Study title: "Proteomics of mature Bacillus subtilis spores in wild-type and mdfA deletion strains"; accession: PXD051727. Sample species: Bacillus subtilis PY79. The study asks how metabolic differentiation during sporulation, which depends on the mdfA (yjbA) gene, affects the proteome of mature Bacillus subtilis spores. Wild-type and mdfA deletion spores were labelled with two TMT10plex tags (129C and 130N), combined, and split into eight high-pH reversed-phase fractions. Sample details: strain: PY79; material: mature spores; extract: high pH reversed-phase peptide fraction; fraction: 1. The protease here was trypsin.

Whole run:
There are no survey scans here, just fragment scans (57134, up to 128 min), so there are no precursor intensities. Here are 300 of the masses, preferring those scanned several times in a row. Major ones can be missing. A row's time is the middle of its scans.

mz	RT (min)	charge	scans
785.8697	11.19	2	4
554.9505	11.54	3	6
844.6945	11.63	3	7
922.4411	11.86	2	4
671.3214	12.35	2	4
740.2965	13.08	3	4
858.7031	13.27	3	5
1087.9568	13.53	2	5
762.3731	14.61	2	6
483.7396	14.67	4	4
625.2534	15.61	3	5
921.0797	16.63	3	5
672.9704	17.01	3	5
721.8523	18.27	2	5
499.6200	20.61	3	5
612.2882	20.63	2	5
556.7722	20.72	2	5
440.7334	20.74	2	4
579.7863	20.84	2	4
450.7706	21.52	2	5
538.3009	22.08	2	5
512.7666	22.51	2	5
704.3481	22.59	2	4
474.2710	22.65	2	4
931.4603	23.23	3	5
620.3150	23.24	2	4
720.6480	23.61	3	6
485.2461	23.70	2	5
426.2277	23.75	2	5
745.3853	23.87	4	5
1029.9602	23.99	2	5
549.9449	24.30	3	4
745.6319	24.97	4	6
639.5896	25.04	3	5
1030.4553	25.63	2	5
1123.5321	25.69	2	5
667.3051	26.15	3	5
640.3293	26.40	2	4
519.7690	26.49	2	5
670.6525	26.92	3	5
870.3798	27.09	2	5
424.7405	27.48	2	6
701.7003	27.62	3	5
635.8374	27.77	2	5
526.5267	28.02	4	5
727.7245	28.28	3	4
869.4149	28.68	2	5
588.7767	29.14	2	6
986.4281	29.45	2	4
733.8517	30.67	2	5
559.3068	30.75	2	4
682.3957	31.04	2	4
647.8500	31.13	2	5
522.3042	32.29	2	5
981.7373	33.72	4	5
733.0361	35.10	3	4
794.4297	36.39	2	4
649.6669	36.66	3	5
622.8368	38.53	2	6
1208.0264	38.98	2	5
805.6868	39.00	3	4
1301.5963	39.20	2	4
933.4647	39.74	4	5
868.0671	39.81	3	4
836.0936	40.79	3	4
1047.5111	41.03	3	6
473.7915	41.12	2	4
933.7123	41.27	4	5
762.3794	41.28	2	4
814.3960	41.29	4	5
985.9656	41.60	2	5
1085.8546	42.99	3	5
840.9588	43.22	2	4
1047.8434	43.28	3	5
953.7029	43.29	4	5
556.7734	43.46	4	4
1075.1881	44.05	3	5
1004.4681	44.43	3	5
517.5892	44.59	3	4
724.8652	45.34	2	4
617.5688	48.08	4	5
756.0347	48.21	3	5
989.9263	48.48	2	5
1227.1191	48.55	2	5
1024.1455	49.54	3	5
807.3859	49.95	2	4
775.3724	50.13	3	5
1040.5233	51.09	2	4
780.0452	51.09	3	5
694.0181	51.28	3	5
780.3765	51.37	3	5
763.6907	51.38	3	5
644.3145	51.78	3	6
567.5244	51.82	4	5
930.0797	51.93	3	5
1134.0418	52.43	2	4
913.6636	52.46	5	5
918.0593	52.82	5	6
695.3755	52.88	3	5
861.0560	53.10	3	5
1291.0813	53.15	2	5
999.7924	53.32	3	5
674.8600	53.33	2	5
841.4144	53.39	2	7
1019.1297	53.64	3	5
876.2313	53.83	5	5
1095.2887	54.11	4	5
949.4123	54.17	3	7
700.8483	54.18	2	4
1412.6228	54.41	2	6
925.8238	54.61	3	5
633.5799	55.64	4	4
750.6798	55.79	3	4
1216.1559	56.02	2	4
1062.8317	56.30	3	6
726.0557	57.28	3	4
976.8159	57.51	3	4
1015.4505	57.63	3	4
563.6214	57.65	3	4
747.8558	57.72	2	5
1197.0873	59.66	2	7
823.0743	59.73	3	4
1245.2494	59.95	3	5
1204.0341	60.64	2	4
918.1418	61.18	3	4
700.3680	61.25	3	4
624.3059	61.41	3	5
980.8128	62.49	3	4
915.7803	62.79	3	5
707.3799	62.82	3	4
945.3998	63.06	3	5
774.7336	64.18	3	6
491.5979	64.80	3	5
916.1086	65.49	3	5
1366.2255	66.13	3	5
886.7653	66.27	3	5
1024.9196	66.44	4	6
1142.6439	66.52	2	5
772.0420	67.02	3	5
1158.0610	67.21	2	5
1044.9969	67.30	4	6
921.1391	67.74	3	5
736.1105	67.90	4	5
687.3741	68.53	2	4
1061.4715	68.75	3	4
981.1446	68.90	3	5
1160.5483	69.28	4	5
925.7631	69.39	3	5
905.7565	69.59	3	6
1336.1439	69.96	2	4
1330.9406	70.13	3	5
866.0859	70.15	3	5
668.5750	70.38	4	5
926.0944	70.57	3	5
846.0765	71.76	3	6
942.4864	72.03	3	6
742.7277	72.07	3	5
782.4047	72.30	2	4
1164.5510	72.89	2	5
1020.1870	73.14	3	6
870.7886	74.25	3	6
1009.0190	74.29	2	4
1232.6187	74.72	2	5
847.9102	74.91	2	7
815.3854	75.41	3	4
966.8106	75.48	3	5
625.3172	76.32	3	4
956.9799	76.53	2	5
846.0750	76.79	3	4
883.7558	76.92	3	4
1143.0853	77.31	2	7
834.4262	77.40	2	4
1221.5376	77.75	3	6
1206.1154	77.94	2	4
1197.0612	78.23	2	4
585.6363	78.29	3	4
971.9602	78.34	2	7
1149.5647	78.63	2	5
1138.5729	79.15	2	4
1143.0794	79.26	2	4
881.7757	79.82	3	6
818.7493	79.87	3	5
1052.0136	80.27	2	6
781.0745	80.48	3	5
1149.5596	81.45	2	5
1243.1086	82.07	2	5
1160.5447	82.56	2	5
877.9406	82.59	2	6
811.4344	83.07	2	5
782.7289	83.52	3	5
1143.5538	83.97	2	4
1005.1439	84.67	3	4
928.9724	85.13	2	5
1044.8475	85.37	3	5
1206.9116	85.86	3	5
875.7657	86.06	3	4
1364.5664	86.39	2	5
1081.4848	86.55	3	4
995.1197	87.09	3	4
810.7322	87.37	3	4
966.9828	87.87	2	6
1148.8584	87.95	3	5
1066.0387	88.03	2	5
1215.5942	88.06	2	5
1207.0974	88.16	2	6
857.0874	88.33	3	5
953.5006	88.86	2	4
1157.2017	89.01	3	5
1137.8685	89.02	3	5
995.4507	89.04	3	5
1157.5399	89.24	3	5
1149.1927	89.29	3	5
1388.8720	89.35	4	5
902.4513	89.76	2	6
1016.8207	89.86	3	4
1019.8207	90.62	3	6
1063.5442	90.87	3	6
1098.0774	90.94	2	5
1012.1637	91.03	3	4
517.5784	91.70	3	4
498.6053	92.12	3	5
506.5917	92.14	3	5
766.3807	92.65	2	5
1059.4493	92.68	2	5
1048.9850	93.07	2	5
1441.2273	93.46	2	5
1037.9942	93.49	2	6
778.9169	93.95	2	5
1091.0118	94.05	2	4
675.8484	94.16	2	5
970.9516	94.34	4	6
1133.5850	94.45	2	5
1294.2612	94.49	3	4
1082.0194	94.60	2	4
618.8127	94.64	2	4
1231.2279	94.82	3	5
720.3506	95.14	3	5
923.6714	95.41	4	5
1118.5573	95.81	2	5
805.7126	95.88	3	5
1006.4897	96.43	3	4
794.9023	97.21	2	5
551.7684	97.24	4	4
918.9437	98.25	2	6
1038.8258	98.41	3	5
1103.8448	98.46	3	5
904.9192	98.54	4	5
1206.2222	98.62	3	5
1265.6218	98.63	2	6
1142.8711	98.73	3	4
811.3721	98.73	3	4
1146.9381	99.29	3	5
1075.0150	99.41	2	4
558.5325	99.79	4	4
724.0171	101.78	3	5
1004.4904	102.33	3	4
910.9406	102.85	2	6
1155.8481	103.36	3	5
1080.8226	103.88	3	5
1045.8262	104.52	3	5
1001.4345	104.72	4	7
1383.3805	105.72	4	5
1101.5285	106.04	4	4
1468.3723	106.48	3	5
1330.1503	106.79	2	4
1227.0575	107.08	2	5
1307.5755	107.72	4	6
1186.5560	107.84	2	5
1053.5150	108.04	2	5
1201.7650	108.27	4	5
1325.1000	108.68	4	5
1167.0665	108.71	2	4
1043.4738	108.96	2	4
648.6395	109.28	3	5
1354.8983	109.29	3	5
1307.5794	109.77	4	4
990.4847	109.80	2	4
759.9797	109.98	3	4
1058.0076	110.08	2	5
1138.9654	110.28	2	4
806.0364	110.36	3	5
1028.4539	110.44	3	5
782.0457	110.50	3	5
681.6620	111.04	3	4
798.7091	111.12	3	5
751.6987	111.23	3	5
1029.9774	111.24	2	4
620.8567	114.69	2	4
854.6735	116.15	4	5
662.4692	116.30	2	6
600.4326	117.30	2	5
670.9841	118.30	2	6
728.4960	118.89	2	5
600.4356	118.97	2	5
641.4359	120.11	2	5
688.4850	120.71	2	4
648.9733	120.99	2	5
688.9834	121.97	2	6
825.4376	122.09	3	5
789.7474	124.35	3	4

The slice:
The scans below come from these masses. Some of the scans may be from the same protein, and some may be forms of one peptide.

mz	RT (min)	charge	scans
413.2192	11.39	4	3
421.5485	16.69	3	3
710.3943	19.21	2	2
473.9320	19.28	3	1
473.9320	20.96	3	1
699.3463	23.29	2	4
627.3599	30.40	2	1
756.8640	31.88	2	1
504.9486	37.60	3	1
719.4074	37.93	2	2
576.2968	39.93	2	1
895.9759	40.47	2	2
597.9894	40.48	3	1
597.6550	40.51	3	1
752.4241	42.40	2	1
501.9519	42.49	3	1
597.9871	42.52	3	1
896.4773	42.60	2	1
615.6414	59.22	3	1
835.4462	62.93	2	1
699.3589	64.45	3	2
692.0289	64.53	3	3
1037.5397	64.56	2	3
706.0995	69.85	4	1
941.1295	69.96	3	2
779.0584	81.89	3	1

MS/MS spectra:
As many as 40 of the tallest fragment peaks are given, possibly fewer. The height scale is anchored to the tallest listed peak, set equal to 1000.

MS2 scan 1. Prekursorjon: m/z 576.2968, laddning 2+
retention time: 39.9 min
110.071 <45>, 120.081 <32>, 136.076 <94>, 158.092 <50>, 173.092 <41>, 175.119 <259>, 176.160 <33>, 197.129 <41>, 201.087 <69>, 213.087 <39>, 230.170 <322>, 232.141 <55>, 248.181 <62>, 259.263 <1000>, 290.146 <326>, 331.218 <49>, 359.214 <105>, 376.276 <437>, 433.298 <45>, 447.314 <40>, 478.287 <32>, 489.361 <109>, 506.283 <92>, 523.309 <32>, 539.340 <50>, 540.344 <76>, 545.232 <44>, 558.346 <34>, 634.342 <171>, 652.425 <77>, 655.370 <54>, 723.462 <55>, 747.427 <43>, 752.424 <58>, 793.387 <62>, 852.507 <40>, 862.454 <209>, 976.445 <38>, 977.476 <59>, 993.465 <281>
Interpretation: (tmt)-EFQLDDR, near certain
Protein: tRNA 5-hydroxyuridine methyltransferase (trmR, O32036)
Assignments: 175.119 is y(1), 290.146 is y(2), 793.387 is y(6), 359.214 is b(1), 506.283 is b(2), 634.342 is b(3), 747.427 is b(4), 862.454 is b(5), 977.476 is b(6), 158.092 is y(1)-NH3, 331.218 is a(1), 478.287 is a(2), 120.081 is imm(F), 230.170 is cleaved tag

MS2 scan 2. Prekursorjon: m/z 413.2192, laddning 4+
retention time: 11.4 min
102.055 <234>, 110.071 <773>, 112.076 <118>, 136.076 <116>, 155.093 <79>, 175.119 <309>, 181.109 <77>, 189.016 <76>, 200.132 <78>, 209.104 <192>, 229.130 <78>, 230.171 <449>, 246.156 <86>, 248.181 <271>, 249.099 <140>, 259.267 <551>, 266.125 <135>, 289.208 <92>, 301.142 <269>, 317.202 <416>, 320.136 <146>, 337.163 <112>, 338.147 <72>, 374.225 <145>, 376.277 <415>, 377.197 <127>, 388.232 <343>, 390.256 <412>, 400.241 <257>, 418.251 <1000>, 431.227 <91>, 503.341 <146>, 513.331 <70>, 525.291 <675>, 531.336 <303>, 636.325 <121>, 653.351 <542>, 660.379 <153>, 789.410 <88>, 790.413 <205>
Interpretation: (tmt)-STLEEAHQHAAAR, near certain
Protein: Competence protein (B4122_0646, A0A162UV71)
Assignments: 175.119 is y(1), 246.156 is y(2), 388.232 is y(4), 525.291 is y(5), 653.351 is y(6), 790.413 is y(7), 431.227 is y(8)²⁺, 317.202 is b(1), 418.251 is b(2), 531.336 is b(3), 660.379 is b(4), 229.130 is y(2)-NH3, 636.325 is y(6)-NH3, 400.241 is b(2)-H2O, 289.208 is a(1), 390.256 is a(2), 503.341 is a(3), 181.109 is int AH-CO, 209.104 is int AH, 266.125 is int HQ, 320.136 is int EAH-H2O, 337.163 is int AHQ, 338.147 is int EAH, 102.055 is imm(E), 110.071 is imm(H), 230.171 is cleaved tag

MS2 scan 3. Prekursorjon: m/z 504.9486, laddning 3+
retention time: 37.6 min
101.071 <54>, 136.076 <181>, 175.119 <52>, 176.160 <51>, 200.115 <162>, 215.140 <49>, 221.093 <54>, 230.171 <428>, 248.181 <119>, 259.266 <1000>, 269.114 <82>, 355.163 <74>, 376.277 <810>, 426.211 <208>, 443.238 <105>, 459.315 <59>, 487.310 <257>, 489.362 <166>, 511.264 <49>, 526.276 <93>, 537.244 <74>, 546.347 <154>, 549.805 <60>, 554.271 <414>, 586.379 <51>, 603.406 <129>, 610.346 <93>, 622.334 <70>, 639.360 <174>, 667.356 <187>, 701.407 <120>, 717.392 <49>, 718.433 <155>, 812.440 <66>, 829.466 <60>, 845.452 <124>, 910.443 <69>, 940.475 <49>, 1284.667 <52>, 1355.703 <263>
Interpretation: (tmt)-HEEAVN(deam)NIK(tmt), near certain
Protein: tRNA 5-hydroxyuridine methyltransferase (trmR, O32036)
Assignments: 376.277 is y(1), 489.362 is y(2), 603.406 is y(3), 718.433 is y(4), 910.443 is b(6), 586.379 is y(3)-NH3, 701.407 is y(4)-NH3, 230.171 is cleaved tag

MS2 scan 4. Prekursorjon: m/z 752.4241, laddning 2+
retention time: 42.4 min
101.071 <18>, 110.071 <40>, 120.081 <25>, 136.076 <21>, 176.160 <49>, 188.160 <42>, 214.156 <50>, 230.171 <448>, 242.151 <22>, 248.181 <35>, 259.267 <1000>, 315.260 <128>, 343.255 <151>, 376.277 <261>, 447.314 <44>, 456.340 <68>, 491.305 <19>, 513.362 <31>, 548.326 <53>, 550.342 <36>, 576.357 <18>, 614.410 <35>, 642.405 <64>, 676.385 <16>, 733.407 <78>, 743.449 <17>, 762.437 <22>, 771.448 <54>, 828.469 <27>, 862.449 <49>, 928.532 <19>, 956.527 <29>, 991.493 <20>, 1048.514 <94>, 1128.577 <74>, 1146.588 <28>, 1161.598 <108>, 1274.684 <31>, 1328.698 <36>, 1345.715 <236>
Interpretation: (tmt)-ILGEEGQGDK(tmt), near certain
Protein: Inositol-1-monophosphatase (suhB, Q45499)
Assignments: 376.277 is y(1), 491.305 is y(2), 548.326 is y(3), 676.385 is y(4), 733.407 is y(5), 862.449 is y(6), 991.493 is y(7), 1048.514 is y(8), 1161.598 is y(9), 343.255 is b(1), 456.340 is b(2), 513.362 is b(3), 642.405 is b(4), 771.448 is b(5), 828.469 is b(6), 956.527 is b(7), 1128.577 is b(9), 315.260 is a(1), 614.410 is a(4), 743.449 is a(5), 928.532 is a(7), 101.071 is imm(Q), 230.171 is cleaved tag

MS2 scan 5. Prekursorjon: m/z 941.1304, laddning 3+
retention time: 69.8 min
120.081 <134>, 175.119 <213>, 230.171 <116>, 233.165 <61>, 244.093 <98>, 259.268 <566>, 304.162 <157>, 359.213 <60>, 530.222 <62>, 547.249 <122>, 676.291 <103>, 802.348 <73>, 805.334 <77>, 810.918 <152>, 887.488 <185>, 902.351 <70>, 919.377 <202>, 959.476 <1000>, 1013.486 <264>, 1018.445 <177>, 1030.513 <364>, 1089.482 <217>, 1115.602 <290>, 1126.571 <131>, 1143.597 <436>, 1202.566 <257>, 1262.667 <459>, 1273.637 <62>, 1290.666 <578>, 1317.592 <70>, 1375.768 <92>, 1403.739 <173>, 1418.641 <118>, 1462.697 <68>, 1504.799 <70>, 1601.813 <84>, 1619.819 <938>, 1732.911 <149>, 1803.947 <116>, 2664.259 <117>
Interpretation: (tmt)-ESNRQDALFITDLAVNEENEER, near certain
Protein: Oligoribonuclease NrnB (nrnB, O31824)
Assignments: 175.119 is y(1), 304.162 is y(2), 547.249 is y(4), 676.291 is y(5), 805.334 is y(6), 919.377 is y(7), 1018.445 is y(8), 1089.482 is y(9), 1202.566 is y(10), 1317.592 is y(11), 1418.641 is y(12), 359.213 is b(1), 959.476 is b(6), 1030.513 is b(7), 1143.597 is b(8), 1290.666 is b(9), 1403.739 is b(10), 1504.799 is b(11), 1619.819 is b(12), 1732.911 is b(13), 1803.947 is b(14), 530.222 is y(4)-NH3, 902.351 is y(7)-NH3, 1013.486 is b(7)-NH3, 1126.571 is b(8)-NH3, 1273.637 is b(9)-NH3, 1601.813 is b(12)-H2O, 1115.602 is a(8), 1262.667 is a(9), 244.093 is int QD, 120.081 is imm(F), 230.171 is cleaved tag

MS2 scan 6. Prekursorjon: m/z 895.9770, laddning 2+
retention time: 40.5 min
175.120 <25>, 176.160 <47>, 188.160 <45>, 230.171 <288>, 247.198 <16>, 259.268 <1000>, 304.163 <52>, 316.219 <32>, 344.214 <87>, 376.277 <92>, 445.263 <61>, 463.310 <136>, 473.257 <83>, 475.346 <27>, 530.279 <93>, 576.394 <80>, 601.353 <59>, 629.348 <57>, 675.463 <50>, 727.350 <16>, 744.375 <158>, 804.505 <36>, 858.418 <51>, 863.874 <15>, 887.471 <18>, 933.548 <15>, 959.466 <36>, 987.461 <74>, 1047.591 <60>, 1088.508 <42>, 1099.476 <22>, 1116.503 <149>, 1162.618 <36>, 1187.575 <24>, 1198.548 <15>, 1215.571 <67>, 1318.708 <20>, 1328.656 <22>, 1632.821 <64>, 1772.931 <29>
Interpretation: (tmt)-NEGVDNEEVISK(tmt), near certain
Protein: Phenolic acid decarboxylase PadC (padC, O07006)
Assignments: 376.277 is y(1), 463.310 is y(2), 576.394 is y(3), 675.463 is y(4), 804.505 is y(5), 933.548 is y(6), 1047.591 is y(7), 1162.618 is y(8), 1318.708 is y(10), 344.214 is b(1), 473.257 is b(2), 530.279 is b(3), 629.348 is b(4), 744.375 is b(5), 858.418 is b(6), 987.461 is b(7), 1116.503 is b(8), 1215.571 is b(9), 1328.656 is b(10), 727.350 is b(5)-NH3, 1099.476 is b(8)-NH3, 1198.548 is b(9)-NH3, 316.219 is a(1), 445.263 is a(2), 601.353 is a(4), 959.466 is a(7), 1088.508 is a(8), 1187.575 is a(9), 887.471 is precursor-NH3²⁺, 230.171 is cleaved tag

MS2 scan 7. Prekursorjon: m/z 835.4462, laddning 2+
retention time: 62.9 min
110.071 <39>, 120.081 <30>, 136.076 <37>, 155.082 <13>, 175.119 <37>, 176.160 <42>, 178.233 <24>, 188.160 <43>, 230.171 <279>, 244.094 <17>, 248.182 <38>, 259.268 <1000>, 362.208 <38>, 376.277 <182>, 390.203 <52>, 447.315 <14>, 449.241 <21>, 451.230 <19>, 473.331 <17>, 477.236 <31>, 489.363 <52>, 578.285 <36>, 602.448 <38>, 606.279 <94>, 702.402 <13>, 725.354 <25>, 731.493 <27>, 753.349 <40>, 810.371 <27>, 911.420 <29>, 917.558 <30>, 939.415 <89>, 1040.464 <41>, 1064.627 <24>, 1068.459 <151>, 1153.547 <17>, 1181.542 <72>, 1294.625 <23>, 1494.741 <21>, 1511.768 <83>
Interpretation: (tmt)-C(cam)SEFGEELIK(tmt), near certain
Protein: Isocitrate dehydrogenase [NADP] (icd, P39126)
Assignments: 376.277 is y(1), 489.363 is y(2), 602.448 is y(3), 731.493 is y(4), 917.558 is y(6), 1064.627 is y(7), 390.203 is b(1), 477.236 is b(2), 606.279 is b(3), 753.349 is b(4), 810.371 is b(5), 939.415 is b(6), 1068.459 is b(7), 1181.542 is b(8), 1294.625 is b(9), 362.208 is a(1), 449.241 is a(2), 578.285 is a(3), 725.354 is a(4), 911.420 is a(6), 1040.464 is a(7), 1153.547 is a(8), 120.081 is imm(F), 230.171 is cleaved tag

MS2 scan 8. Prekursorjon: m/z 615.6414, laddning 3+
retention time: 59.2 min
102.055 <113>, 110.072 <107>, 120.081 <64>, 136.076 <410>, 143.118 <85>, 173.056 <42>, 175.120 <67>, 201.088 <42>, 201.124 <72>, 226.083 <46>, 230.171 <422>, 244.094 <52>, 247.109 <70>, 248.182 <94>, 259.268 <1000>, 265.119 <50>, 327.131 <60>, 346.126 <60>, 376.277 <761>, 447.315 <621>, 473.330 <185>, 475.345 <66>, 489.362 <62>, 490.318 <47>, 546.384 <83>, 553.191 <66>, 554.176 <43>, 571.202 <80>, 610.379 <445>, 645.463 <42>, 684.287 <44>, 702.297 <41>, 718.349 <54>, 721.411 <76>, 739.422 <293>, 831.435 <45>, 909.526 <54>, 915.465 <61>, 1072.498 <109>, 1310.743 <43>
Interpretation: ENTEDIYAGIEYAK(tmt), near certain
Protein: Isocitrate dehydrogenase [NADP] (icd, P39126)
Assignments: 376.277 is y(1), 447.315 is y(2), 610.379 is y(3), 739.422 is y(4), 909.526 is y(6), 244.094 is b(2), 702.297 is b(6), 721.411 is y(4)-H2O, 226.083 is b(2)-H2O, 327.131 is b(3)-H2O, 571.202 is b(5)-H2O, 684.287 is b(6)-H2O, 102.055 is a(1), 346.126 is int TED, 136.076 is imm(Y), 230.171 is cleaved tag

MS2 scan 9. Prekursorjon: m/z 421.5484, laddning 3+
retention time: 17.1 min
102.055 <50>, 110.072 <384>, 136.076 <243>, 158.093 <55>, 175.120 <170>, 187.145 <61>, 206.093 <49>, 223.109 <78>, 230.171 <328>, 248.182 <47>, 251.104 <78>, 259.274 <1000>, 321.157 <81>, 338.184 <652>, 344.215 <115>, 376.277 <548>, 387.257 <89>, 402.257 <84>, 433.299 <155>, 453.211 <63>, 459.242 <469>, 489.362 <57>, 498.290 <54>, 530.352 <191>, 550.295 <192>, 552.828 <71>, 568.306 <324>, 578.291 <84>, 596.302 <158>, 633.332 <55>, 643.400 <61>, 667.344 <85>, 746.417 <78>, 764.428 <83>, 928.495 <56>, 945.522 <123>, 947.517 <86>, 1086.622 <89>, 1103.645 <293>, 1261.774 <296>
Interpretation: (tmt)-NDHTIDYR, near certain
Protein: Phenolic acid decarboxylase PadC (padC, O07006)
Assignments: 175.120 is y(1), 338.184 is y(2), 453.211 is y(3), 667.344 is y(5), 344.215 is b(1), 459.242 is b(2), 596.302 is b(3), 158.093 is y(1)-NH3, 321.157 is y(2)-NH3, 578.291 is b(3)-H2O, 568.306 is a(3), 110.072 is imm(H), 136.076 is imm(Y), 230.171 is cleaved tag

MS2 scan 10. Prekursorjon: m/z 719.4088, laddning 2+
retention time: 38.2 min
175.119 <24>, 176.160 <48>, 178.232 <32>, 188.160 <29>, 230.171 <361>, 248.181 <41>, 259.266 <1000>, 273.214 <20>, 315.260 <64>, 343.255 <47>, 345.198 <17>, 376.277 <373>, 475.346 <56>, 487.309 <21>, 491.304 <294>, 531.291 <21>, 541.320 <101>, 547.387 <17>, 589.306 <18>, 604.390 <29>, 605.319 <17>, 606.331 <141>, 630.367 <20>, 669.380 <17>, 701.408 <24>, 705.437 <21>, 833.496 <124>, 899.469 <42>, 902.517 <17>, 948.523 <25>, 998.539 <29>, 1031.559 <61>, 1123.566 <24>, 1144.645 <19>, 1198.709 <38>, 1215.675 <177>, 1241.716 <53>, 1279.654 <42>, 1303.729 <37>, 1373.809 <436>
Interpretation: (tmt)-LM(ox)DGATEVK(tmt), very likely
Protein: Isocitrate dehydrogenase [NADP] (icd, P39126)
Assignments: 376.277 is y(1), 475.346 is y(2), 604.390 is y(3), 705.437 is y(4), 833.496 is y(6), 948.523 is y(7), 343.255 is b(1), 605.319 is b(3), 1031.559 is y(8)-CH4SO, 541.320 is b(3)-CH4SO, 669.380 is b(5)-CH4SO, 899.469 is b(7)-CH4SO, 998.539 is b(8)-CH4SO, 315.260 is a(1), 230.171 is cleaved tag

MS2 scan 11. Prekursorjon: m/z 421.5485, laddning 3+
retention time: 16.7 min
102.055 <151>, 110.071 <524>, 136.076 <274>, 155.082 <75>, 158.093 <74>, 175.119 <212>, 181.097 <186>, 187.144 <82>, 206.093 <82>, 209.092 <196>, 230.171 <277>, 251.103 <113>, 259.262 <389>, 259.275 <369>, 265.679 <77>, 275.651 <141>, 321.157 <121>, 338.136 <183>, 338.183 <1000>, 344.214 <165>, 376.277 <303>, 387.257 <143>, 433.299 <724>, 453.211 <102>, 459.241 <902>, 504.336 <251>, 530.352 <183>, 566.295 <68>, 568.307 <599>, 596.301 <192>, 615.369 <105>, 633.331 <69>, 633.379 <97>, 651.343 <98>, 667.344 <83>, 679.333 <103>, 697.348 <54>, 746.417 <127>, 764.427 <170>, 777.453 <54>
The same precursor as scan 9 and at about the same time. The peaks in common include that scan's b(1), b(2), b(3), y(1), y(2), y(3) and y(5).
Interpretation: (tmt)-NDHTIDYR, near certain
Protein: Phenolic acid decarboxylase PadC (padC, O07006)
Assignments: 175.119 is y(1), 338.183 is y(2), 453.211 is y(3), 566.295 is y(4), 667.344 is y(5), 344.214 is b(1), 459.241 is b(2), 596.301 is b(3), 697.348 is b(4), 158.093 is y(1)-NH3, 321.157 is y(2)-NH3, 679.333 is b(4)-H2O, 568.307 is a(3), 110.071 is imm(H), 136.076 is imm(Y), 230.171 is cleaved tag

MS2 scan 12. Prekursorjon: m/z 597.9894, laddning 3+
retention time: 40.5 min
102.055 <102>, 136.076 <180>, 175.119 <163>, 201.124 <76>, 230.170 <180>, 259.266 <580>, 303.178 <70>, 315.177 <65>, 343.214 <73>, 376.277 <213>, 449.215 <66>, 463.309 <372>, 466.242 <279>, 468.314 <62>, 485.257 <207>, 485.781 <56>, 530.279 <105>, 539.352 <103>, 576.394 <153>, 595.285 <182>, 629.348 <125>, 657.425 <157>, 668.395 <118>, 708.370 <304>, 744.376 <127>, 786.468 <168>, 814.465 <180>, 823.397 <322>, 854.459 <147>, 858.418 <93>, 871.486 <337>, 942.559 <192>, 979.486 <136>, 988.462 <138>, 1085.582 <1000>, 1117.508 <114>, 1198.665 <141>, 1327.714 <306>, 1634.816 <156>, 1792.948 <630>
Interpretation: (tmt)-NEGVDNEEVISK(tmt) with an M+1 precursor, very likely
Protein: Phenolic acid decarboxylase PadC (padC, O07006)
Assignments: 376.277 is y(1), 463.309 is y(2), 576.394 is y(3), 530.279 is b(3), 629.348 is b(4), 744.376 is b(5), 858.418 is b(6), 102.055 is imm(E), 230.170 is cleaved tag

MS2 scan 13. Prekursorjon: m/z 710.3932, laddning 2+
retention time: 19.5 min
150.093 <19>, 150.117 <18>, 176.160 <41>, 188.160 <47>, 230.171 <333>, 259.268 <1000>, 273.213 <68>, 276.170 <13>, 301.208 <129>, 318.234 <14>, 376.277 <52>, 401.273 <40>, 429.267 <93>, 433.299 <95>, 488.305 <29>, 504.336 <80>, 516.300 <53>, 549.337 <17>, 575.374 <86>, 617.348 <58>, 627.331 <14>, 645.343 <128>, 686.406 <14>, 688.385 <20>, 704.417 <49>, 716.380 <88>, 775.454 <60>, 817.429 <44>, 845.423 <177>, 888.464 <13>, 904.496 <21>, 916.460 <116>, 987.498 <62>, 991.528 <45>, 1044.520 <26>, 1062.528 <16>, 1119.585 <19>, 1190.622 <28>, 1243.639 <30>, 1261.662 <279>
Interpretation: (tmt)-AQSEAEAAGK(tmt), near certain
Protein: Isocitrate dehydrogenase [NADP] (icd, P39126)
Assignments: 376.277 is y(1), 433.299 is y(2), 504.336 is y(3), 575.374 is y(4), 704.417 is y(5), 775.454 is y(6), 904.496 is y(7), 991.528 is y(8), 1119.585 is y(9), 301.208 is b(1), 429.267 is b(2), 516.300 is b(3), 645.343 is b(4), 716.380 is b(5), 845.423 is b(6), 916.460 is b(7), 987.498 is b(8), 1044.520 is b(9), 686.406 is y(5)-H2O, 627.331 is b(4)-H2O, 273.213 is a(1), 401.273 is a(2), 488.305 is a(3), 617.348 is a(4), 688.385 is a(5), 817.429 is a(6), 888.464 is a(7), 230.171 is cleaved tag

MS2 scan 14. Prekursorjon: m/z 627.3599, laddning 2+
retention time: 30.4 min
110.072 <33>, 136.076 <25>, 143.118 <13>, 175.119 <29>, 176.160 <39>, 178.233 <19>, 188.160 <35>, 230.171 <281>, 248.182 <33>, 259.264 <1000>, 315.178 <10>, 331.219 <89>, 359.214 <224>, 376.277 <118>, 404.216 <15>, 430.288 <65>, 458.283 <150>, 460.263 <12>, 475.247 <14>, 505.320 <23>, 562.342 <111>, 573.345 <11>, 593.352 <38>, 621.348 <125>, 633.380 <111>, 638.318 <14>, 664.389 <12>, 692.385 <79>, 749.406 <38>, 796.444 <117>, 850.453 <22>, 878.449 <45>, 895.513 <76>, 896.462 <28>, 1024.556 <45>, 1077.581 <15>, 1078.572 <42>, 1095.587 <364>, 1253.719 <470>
Interpretation: (tmt)-EVYAGEK(tmt), near certain
Protein: Isocitrate dehydrogenase [NADP] (icd, P39126)
Assignments: 376.277 is y(1), 505.320 is y(2), 562.342 is y(3), 633.380 is y(4), 796.444 is y(5), 895.513 is y(6), 359.214 is b(1), 458.283 is b(2), 621.348 is b(3), 692.385 is b(4), 749.406 is b(5), 878.449 is b(6), 331.219 is a(1), 430.288 is a(2), 593.352 is a(3), 664.389 is a(4), 850.453 is a(6), 1253.719 is precursor, 136.076 is imm(Y), 230.171 is cleaved tag

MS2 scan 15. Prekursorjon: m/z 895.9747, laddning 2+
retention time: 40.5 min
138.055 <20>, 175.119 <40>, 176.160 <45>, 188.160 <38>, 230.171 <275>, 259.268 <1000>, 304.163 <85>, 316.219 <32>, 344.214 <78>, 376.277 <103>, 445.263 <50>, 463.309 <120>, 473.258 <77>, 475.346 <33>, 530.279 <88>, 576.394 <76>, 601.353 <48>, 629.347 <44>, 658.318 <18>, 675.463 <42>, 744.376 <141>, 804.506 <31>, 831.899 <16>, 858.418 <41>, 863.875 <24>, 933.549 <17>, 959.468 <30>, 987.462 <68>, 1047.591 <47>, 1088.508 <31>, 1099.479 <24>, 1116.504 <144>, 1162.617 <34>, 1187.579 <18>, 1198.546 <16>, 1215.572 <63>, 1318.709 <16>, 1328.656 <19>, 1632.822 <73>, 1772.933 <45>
Same precursor as scan 6 and at about the same time. The peaks in common include that scan's y(2), y(3), y(4), y(5), y(6), y(7), y(8) and y(10).
Interpretation: (tmt)-NEGVDNEEVISK(tmt), very likely
Protein: Phenolic acid decarboxylase PadC (padC, O07006)
Assignments: 376.277 is y(1), 463.309 is y(2), 576.394 is y(3), 675.463 is y(4), 804.506 is y(5), 933.549 is y(6), 1047.591 is y(7), 1162.617 is y(8), 1318.709 is y(10), 344.214 is b(1), 473.258 is b(2), 530.279 is b(3), 629.347 is b(4), 744.376 is b(5), 858.418 is b(6), 987.462 is b(7), 1116.504 is b(8), 1215.572 is b(9), 1328.656 is b(10), 1099.479 is b(8)-NH3, 1198.546 is b(9)-NH3, 316.219 is a(1), 445.263 is a(2), 601.353 is a(4), 959.468 is a(7), 1088.508 is a(8), 1187.579 is a(9), 230.171 is cleaved tag

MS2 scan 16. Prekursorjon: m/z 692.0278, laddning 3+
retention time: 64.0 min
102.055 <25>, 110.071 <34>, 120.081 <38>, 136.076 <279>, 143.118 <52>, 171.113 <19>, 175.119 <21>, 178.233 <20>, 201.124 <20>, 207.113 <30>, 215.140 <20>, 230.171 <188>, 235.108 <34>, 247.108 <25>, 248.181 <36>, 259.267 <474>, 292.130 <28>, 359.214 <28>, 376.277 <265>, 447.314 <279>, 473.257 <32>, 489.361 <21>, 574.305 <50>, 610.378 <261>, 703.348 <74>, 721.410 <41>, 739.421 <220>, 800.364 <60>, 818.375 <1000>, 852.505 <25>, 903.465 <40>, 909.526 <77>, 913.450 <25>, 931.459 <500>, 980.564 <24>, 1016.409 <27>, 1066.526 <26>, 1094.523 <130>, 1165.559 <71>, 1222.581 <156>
Compared with scan 8, the neutral mass is about 229.16 Da heavier. Shared peaks include that scan's y(1), y(2), y(3), y(4) and y(6). Moved by the same mass: scan 8's b(2) to 473.257, b(6) to 931.459.
Interpretation: (tmt)-ENTEDIYAGIEYAK(tmt), near certain
Protein: Isocitrate dehydrogenase [NADP] (icd, P39126)
Assignments: 376.277 is y(1), 447.314 is y(2), 610.378 is y(3), 739.421 is y(4), 852.505 is y(5), 909.526 is y(6), 980.564 is y(7), 359.214 is b(1), 473.257 is b(2), 574.305 is b(3), 703.348 is b(4), 818.375 is b(5), 931.459 is b(6), 1094.523 is b(7), 1165.559 is b(8), 1222.581 is b(9), 721.410 is y(4)-H2O, 800.364 is b(5)-H2O, 913.450 is b(6)-H2O, 903.465 is a(6), 1066.526 is a(7), 143.118 is int GI-CO, 171.113 is int GI, 207.113 is int YA-CO, 235.108 is int YA, 292.130 is int YAG, 102.055 is imm(E), 136.076 is imm(Y), 230.171 is cleaved tag

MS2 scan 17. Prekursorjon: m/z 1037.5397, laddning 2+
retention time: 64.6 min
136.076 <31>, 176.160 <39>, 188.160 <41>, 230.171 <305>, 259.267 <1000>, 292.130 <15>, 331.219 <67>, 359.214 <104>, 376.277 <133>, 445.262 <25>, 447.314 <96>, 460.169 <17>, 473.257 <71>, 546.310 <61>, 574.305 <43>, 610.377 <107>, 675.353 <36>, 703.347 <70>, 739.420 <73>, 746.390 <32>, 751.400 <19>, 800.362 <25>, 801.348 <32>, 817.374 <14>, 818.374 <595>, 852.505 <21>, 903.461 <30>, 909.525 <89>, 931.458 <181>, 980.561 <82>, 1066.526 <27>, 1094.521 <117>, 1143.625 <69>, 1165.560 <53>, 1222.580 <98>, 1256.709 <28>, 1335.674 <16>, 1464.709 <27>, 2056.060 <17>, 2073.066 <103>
Same neutral mass as scan 16, in a different charge state. The peaks in common include that scan's b(9), y(1), y(2), y(3), y(4), y(5), y(6) and y(7).
Interpretation: (tmt)-ENTEDIYAGIEYAK(tmt), near certain
Protein: Isocitrate dehydrogenase [NADP] (icd, P39126)
Assignments: 376.277 is y(1), 447.314 is y(2), 610.377 is y(3), 739.420 is y(4), 852.505 is y(5), 909.525 is y(6), 980.561 is y(7), 1143.625 is y(8), 1256.709 is y(9), 359.214 is b(1), 473.257 is b(2), 574.305 is b(3), 703.347 is b(4), 818.374 is b(5), 931.458 is b(6), 1094.521 is b(7), 1165.560 is b(8), 1222.580 is b(9), 1335.674 is b(10), 1464.709 is b(11), 800.362 is b(5)-H2O, 801.348 is b(5)-NH3, 331.219 is a(1), 445.262 is a(2), 546.310 is a(3), 675.353 is a(4), 903.461 is a(6), 1066.526 is a(7), 292.130 is int YAG, 460.169 is int NTED, 136.076 is imm(Y), 230.171 is cleaved tag

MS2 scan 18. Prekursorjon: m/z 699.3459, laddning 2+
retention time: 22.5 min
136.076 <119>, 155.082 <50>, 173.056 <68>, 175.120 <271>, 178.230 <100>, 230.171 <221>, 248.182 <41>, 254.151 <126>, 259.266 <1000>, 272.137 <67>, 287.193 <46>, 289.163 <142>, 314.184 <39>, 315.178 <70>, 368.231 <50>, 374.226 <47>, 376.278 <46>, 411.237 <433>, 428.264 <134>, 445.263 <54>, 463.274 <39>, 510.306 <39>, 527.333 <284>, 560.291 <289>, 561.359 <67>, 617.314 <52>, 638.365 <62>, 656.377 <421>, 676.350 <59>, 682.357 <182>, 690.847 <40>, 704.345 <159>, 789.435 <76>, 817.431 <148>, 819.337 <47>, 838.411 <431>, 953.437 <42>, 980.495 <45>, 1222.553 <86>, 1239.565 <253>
Interpretation: (tmt)-GSAN(deam)GSLYENR, near certain
Protein: Oligoribonuclease NrnB (nrnB, O31824)
Assignments: 175.120 is y(1), 289.163 is y(2), 838.411 is y(7), 953.437 is y(8), 287.193 is b(1), 374.226 is b(2), 445.263 is b(3), 560.291 is b(4), 617.314 is b(5), 704.345 is b(6), 817.431 is b(7), 980.495 is b(8), 272.137 is y(2)-NH3, 676.350 is y(5)-H2O, 789.435 is a(7), 136.076 is imm(Y), 230.171 is cleaved tag

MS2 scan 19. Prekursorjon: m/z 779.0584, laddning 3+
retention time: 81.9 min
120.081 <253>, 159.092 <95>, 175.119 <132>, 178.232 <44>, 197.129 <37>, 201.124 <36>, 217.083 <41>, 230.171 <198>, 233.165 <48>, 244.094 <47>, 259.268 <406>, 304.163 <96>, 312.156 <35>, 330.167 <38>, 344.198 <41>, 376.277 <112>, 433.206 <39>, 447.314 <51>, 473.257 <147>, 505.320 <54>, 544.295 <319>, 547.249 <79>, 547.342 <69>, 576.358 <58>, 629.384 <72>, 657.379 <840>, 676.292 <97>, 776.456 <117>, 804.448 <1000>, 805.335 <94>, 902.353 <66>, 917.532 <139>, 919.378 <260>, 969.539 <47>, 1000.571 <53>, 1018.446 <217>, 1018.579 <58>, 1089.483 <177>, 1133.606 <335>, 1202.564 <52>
Relative to scan 5, this peptide measures about 486.22 Da lighter. Shared peaks include that scan's y(2), y(4), y(5), y(6), y(7), y(8), y(9) and y(10). Moved by the same mass: that scan's b(6) to 473.257 (b(2) here), b(7) to 544.295 (b(3) here), b(8) to 657.379 (b(4) here), b(9) to 804.448 (b(5) here), b(10) to 917.532 (b(6) here).
Interpretation: (tmt)-QDALFITDLAVNEENEER, near certain
Protein: Oligoribonuclease NrnB (nrnB, O31824)
Assignments: 175.119 is y(1), 304.163 is y(2), 433.206 is y(3), 547.249 is y(4), 676.292 is y(5), 805.335 is y(6), 919.378 is y(7), 1018.446 is y(8), 1089.483 is y(9), 1202.564 is y(10), 473.257 is b(2), 544.295 is b(3), 657.379 is b(4), 804.448 is b(5), 917.532 is b(6), 1018.579 is b(7), 1133.606 is b(8), 902.353 is y(7)-NH3, 1000.571 is b(7)-H2O, 629.384 is a(4), 776.456 is a(5), 217.083 is int TD, 244.094 is int NE, 312.156 is int ITD-H2O, 330.167 is int ITD, 120.081 is imm(F), 230.171 is cleaved tag

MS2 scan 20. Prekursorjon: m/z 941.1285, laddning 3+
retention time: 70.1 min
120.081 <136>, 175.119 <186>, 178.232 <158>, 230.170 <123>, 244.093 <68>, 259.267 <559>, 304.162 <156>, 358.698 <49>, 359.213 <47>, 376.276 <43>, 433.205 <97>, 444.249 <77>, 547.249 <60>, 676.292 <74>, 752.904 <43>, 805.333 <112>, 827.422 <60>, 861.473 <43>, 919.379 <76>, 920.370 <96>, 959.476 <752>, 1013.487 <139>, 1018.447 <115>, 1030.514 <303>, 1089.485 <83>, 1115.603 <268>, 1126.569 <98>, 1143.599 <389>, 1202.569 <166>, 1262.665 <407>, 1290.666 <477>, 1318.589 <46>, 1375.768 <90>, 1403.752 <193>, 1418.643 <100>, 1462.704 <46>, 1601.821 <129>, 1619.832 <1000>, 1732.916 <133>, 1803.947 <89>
Same precursor as scan 5 and at about the same time. The peaks in common include that scan's y(4), y(5), y(6), y(7), y(8), y(9), y(10) and y(12).
Interpretation: (tmt)-ESNRQDALFITDLAVNEENEER, near certain
Protein: Oligoribonuclease NrnB (nrnB, O31824)
Assignments: 175.119 is y(1), 304.162 is y(2), 433.205 is y(3), 547.249 is y(4), 676.292 is y(5), 805.333 is y(6), 919.379 is y(7), 1018.447 is y(8), 1089.485 is y(9), 1202.569 is y(10), 1418.643 is y(12), 359.213 is b(1), 358.698 is b(4)²⁺, 959.476 is b(6), 1030.514 is b(7), 1143.599 is b(8), 1290.666 is b(9), 1403.752 is b(10), 752.904 is b(11)²⁺, 1619.832 is b(12), 1732.916 is b(13), 1803.947 is b(14), 827.422 is b(5)-NH3, 1013.487 is b(7)-NH3, 1126.569 is b(8)-NH3, 1601.821 is b(12)-H2O, 1115.603 is a(8), 1262.665 is a(9), 244.093 is int QD, 120.081 is imm(F), 230.170 is cleaved tag

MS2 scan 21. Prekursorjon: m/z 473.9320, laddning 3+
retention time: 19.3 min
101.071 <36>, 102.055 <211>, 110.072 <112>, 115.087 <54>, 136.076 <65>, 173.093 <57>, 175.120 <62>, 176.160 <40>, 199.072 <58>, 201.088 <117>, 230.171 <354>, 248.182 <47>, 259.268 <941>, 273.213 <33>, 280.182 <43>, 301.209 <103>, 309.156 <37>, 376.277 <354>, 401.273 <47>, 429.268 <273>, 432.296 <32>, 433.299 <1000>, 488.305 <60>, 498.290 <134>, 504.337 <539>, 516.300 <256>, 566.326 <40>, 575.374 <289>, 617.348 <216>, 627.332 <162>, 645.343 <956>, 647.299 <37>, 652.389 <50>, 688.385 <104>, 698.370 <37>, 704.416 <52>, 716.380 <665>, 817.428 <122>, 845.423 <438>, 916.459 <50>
The same neutral mass as scan 13, at another charge and at about the same time. Recurring here: scan 13's b(5), b(6), b(7), y(1), y(2), y(3), y(4) and y(5).
Interpretation: (tmt)-AQSEAEAAGK(tmt), near certain
Protein: Isocitrate dehydrogenase [NADP] (icd, P39126)
Assignments: 376.277 is y(1), 433.299 is y(2), 504.337 is y(3), 575.374 is y(4), 704.416 is y(5), 301.209 is b(1), 429.268 is b(2), 516.300 is b(3), 645.343 is b(4), 716.380 is b(5), 845.423 is b(6), 916.459 is b(7), 498.290 is b(3)-H2O, 627.332 is b(4)-H2O, 698.370 is b(5)-H2O, 273.213 is a(1), 401.273 is a(2), 488.305 is a(3), 617.348 is a(4), 688.385 is a(5), 817.428 is a(6), 173.093 is int EA-CO, 201.088 is int EA, 101.071 is imm(Q), 102.055 is imm(E), 230.171 is cleaved tag

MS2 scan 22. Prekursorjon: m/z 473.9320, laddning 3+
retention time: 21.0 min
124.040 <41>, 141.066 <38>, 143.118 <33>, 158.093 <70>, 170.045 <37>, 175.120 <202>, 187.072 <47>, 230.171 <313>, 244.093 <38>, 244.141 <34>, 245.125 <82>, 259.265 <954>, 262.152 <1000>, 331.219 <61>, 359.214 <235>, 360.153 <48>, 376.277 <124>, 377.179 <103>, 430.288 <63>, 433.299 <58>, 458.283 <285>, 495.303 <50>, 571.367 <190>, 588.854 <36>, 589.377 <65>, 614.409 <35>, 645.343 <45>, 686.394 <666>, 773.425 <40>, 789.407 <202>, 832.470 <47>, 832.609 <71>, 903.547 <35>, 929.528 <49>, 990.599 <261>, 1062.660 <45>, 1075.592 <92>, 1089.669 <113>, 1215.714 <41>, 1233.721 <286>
The same precursor as scan 21, but 2 min later. The peaks in common include that scan's b(4), y(1) and y(2).
Interpretation: (tmt)-AQSEAEAAGK(tmt), very likely
Protein: Isocitrate dehydrogenase [NADP] (icd, P39126)
Assignments: 376.277 is y(1), 433.299 is y(2), 645.343 is b(4), 686.394 is y(5)-H2O, 230.171 is cleaved tag

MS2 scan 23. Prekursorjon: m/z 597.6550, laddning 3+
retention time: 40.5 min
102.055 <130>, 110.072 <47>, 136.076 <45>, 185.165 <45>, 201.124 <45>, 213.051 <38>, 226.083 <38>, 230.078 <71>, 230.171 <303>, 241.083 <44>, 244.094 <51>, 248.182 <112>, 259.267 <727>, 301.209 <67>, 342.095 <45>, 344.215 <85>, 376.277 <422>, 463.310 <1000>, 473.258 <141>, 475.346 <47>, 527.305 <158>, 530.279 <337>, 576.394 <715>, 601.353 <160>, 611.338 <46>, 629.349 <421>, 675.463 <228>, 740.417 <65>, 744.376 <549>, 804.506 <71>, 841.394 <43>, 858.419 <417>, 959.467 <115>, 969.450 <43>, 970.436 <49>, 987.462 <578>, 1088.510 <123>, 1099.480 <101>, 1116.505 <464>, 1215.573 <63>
Same neutral mass as scan 6, in a different charge state and at about the same time. The peaks in common include scan 6's b(7), b(8), b(9), y(1), y(2), y(3), y(4) and y(5).
Interpretation: (tmt)-NEGVDNEEVISK(tmt), near certain
Protein: Phenolic acid decarboxylase PadC (padC, O07006)
Assignments: 376.277 is y(1), 463.310 is y(2), 576.394 is y(3), 675.463 is y(4), 804.506 is y(5), 344.215 is b(1), 473.258 is b(2), 530.279 is b(3), 629.349 is b(4), 744.376 is b(5), 858.419 is b(6), 987.462 is b(7), 1116.505 is b(8), 1215.573 is b(9), 611.338 is b(4)-H2O, 841.394 is b(6)-NH3, 969.450 is b(7)-H2O, 970.436 is b(7)-NH3, 1099.480 is b(8)-NH3, 601.353 is a(4), 959.467 is a(7), 1088.510 is a(8), 201.124 is int IS, 226.083 is int NE-H2O, 230.078 is int DN, 244.094 is int NE, 102.055 is imm(E), 230.171 is cleaved tag

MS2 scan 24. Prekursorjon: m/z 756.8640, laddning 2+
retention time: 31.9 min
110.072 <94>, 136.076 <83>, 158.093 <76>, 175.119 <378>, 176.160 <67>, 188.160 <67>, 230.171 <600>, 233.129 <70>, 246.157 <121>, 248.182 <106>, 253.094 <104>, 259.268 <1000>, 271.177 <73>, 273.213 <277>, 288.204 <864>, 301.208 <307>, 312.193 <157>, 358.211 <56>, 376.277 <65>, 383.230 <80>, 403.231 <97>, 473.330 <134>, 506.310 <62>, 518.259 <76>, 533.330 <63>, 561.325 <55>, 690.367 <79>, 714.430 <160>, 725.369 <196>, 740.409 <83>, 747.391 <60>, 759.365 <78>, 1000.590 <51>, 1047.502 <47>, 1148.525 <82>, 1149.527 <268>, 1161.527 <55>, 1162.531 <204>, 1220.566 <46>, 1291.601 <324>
Interpretation: (tmt)-APYEGM(ox)TDDIR, near certain
Protein: Phenolic acid decarboxylase PadC (padC, O07006)
Assignments: 175.119 is y(1), 288.204 is y(2), 403.231 is y(3), 518.259 is y(4), 301.208 is b(1), 561.325 is b(3), 690.367 is b(4), 747.391 is b(5), 158.093 is y(1)-NH3, 271.177 is y(2)-NH3, 759.365 is y(7)-CH4SO, 1148.525 is y(10)-CH4SO, 1161.527 is b(9)-CH4SO, 273.213 is a(1), 533.330 is a(3), 136.076 is imm(Y), 230.171 is cleaved tag

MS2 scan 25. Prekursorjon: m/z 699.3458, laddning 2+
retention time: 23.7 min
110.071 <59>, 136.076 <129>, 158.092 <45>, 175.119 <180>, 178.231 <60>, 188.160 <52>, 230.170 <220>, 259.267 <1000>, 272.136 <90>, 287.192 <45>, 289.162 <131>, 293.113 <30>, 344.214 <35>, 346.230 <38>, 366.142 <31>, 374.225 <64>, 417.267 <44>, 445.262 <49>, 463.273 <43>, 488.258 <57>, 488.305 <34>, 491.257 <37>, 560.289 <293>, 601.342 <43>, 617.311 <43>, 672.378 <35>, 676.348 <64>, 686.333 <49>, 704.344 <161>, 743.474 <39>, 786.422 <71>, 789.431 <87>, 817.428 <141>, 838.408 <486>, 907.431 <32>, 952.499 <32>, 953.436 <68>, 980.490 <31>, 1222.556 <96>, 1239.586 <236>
Same precursor as scan 18. The peaks in common include that scan's b(5), b(6), b(7), b(8), y(1), y(2), y(7) and y(8).
Interpretation: (tmt)-GSAN(deam)GSLYENR, near certain
Protein: Oligoribonuclease NrnB (nrnB, O31824)
Assignments: 175.119 is y(1), 289.162 is y(2), 838.408 is y(7), 953.436 is y(8), 287.192 is b(1), 374.225 is b(2), 445.262 is b(3), 560.289 is b(4), 617.311 is b(5), 704.344 is b(6), 817.428 is b(7), 980.490 is b(8), 158.092 is y(1)-NH3, 272.136 is y(2)-NH3, 676.348 is y(5)-H2O, 686.333 is b(6)-H2O, 346.230 is a(2), 417.267 is a(3), 789.431 is a(7), 952.499 is a(8), 293.113 is int YE, 136.076 is imm(Y), 230.170 is cleaved tag

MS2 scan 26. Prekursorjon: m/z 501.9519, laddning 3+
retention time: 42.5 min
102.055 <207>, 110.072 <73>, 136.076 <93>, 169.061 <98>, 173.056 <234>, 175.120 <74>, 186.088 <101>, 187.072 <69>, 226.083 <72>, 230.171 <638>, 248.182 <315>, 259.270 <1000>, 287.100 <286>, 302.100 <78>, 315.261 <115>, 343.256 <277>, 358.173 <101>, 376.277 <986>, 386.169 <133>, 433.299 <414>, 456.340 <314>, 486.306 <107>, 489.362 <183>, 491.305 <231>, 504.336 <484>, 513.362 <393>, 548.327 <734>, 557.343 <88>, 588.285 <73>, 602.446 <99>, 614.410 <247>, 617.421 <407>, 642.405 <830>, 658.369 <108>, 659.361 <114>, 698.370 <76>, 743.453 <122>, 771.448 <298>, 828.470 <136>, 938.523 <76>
Same neutral mass as scan 4, at another charge and at about the same time. Recurring here: that scan's b(2), b(3), b(4), b(5), b(6), y(1), y(2) and y(3).
Interpretation: (tmt)-ILGEEGQGDK(tmt), near certain
Protein: Inositol-1-monophosphatase (suhB, Q45499)
Assignments: 376.277 is y(1), 491.305 is y(2), 548.327 is y(3), 343.256 is b(1), 456.340 is b(2), 513.362 is b(3), 642.405 is b(4), 771.448 is b(5), 828.470 is b(6), 658.369 is y(4)-H2O, 659.361 is y(4)-NH3, 938.523 is b(7)-H2O, 315.261 is a(1), 614.410 is a(4), 743.453 is a(5), 169.061 is int GE-H2O, 173.056 is int GD, 186.088 is int GQ, 187.072 is int GE, 102.055 is imm(E), 230.171 is cleaved tag

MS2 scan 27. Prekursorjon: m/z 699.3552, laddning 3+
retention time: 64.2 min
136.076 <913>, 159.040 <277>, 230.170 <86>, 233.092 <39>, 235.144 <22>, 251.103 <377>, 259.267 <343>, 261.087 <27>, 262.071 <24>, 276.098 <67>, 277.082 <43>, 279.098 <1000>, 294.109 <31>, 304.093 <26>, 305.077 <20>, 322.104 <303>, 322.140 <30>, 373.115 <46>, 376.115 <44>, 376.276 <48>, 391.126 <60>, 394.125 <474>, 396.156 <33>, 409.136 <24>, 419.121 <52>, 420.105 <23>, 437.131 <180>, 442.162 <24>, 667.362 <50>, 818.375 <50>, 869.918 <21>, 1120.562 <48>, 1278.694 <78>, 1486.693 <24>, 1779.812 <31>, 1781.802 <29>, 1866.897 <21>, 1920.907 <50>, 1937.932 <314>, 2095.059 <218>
Interpretation: unassigned

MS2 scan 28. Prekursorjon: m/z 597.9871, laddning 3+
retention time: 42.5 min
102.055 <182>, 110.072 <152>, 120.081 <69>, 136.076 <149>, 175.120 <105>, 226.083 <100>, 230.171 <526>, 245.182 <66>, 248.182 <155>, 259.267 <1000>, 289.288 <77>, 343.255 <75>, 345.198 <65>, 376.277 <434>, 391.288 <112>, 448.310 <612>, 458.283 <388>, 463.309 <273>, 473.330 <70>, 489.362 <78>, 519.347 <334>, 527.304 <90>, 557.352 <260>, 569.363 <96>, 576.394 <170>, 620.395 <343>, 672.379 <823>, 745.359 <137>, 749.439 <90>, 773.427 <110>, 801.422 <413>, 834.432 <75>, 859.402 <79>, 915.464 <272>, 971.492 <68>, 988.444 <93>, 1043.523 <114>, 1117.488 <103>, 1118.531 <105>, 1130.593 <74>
Compared with scan 23, this peptide measures about 1.00 Da heavier. Recurring here: scan 23's y(1), y(2) and y(3). Moved by the same mass: scan 23's b(5) to 745.359, b(6) to 859.402, b(7) to 988.444, b(8) to 1117.488.
Interpretation: (tmt)-N(deam)EGVDNEEVISK(tmt), near certain
Protein: Phenolic acid decarboxylase PadC (padC, O07006)
Assignments: 376.277 is y(1), 463.309 is y(2), 576.394 is y(3), 345.198 is b(1), 745.359 is b(5), 859.402 is b(6), 988.444 is b(7), 1117.488 is b(8), 102.055 is imm(E), 230.171 is cleaved tag

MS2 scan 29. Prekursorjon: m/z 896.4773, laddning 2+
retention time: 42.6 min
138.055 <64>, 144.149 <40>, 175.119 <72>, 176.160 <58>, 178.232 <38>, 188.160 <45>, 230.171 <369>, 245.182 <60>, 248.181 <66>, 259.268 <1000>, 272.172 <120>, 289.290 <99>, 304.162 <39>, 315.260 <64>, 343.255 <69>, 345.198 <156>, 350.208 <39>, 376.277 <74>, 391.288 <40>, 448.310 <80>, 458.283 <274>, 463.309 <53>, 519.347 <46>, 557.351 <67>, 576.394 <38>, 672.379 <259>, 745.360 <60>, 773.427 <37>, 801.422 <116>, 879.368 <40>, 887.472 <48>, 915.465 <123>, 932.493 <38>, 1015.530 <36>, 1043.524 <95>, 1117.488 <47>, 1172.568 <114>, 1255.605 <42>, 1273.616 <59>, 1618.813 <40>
Same neutral mass as scan 28, in a different charge state and at about the same time. Shared peaks include that scan's b(1), b(5), b(8), y(1), y(2) and y(3).
Interpretation: (tmt)-N(deam)EGVDNEEVISK(tmt), likely
Protein: Phenolic acid decarboxylase PadC (padC, O07006), if the peptide is right
Assignments: 376.277 is y(1), 463.309 is y(2), 576.394 is y(3), 345.198 is b(1), 745.360 is b(5), 1117.488 is b(8), 887.472 is precursor-H2O²⁺, 230.171 is cleaved tag

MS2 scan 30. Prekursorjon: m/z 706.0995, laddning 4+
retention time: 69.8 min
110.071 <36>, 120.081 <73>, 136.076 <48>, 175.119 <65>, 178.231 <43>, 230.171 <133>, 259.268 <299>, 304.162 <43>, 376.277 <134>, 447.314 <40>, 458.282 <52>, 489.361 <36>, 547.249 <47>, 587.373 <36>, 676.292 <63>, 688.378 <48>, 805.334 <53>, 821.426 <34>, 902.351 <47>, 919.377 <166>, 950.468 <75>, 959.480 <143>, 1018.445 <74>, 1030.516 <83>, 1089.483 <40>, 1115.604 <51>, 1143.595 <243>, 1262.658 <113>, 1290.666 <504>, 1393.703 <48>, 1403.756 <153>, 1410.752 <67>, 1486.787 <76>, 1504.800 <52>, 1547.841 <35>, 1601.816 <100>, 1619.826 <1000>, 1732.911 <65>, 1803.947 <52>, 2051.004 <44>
Same neutral mass as scan 5, in a different charge state and at about the same time. The peaks in common include that scan's y(1), y(2), y(4), y(5), y(6), y(7), y(8) and y(9).
Interpretation: (tmt)-ESNRQDALFITDLAVNEENEER, near certain
Protein: Oligoribonuclease NrnB (nrnB, O31824)
Assignments: 175.119 is y(1), 304.162 is y(2), 547.249 is y(4), 676.292 is y(5), 805.334 is y(6), 919.377 is y(7), 1018.445 is y(8), 1089.483 is y(9), 959.480 is b(6), 1030.516 is b(7), 1143.595 is b(8), 1290.666 is b(9), 1403.756 is b(10), 1504.800 is b(11), 1619.826 is b(12), 1732.911 is b(13), 1803.947 is b(14), 902.351 is y(7)-NH3, 1486.787 is b(11)-H2O, 1601.816 is b(12)-H2O, 1115.604 is a(8), 120.081 is imm(F), 230.171 is cleaved tag

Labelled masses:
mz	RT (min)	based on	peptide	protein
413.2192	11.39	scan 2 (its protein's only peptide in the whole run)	(tmt)-STLEEAHQHAAAR	Competence protein (A0A162UV71) (rests on one peptide)
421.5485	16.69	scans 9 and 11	(tmt)-NDHTIDYR	padC
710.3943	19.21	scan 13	(tmt)-AQSEAEAAGK(tmt)	icd
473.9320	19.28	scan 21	(tmt)-AQSEAEAAGK(tmt)	icd
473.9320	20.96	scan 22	(tmt)-AQSEAEAAGK(tmt)	icd
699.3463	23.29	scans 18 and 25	(tmt)-GSAN(deam)GSLYENR	nrnB
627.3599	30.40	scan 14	(tmt)-EVYAGEK(tmt)	icd
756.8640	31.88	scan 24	(tmt)-APYEGM(ox)TDDIR	padC
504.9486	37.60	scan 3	(tmt)-HEEAVN(deam)NIK(tmt)	trmR
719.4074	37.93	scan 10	(tmt)-LM(ox)DGATEVK(tmt)	icd
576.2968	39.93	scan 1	(tmt)-EFQLDDR	trmR
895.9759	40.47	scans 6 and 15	(tmt)-NEGVDNEEVISK(tmt)	padC
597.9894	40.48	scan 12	(tmt)-NEGVDNEEVISK(tmt) with an M+1 precursor	padC
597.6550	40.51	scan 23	(tmt)-NEGVDNEEVISK(tmt)	padC
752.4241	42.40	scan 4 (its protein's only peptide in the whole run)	(tmt)-ILGEEGQGDK(tmt)	suhB (rests on one peptide)
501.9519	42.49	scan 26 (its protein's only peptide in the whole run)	(tmt)-ILGEEGQGDK(tmt)	suhB (rests on one peptide)
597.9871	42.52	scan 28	(tmt)-N(deam)EGVDNEEVISK(tmt)	padC
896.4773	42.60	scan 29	(tmt)-N(deam)EGVDNEEVISK(tmt) (uncertain)	padC, if the peptide is right
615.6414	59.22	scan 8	ENTEDIYAGIEYAK(tmt)	icd
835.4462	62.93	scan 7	(tmt)-C(cam)SEFGEELIK(tmt)	icd
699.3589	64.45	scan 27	no label	-
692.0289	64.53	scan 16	(tmt)-ENTEDIYAGIEYAK(tmt)	icd
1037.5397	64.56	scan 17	(tmt)-ENTEDIYAGIEYAK(tmt)	icd
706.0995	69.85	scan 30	(tmt)-ESNRQDALFITDLAVNEENEER	nrnB
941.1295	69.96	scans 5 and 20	(tmt)-ESNRQDALFITDLAVNEENEER	nrnB
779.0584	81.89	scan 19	(tmt)-QDALFITDLAVNEENEER	nrnB

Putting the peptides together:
- Scans 1 and 3: 2 peptides of tRNA 5-hydroxyuridine methyltransferase (trmR, O32036). These scans cover residues 91-106 of its 217 residues.
- Scans 5, 18, 19, 20, 25 and 30: 3 peptides of Oligoribonuclease NrnB (nrnB, O31824). These scans cover residues 50-71 and 322-332 of its 399 residues.
- Scans 6, 9, 11, 12, 15, 23, 24 and 28: 3 peptides of Phenolic acid decarboxylase PadC (padC, O07006). These scans cover residues 25-32 and 135-157 of its 161 residues. Scan 29 may belong here too.
- Scans 7, 8, 10, 13, 14, 16, 17, 21 and 22: 5 peptides of Isocitrate dehydrogenase [NADP] (icd, P39126). These scans cover residues 60-66, 145-158, 269-278 and 402-420 of its 423 residues.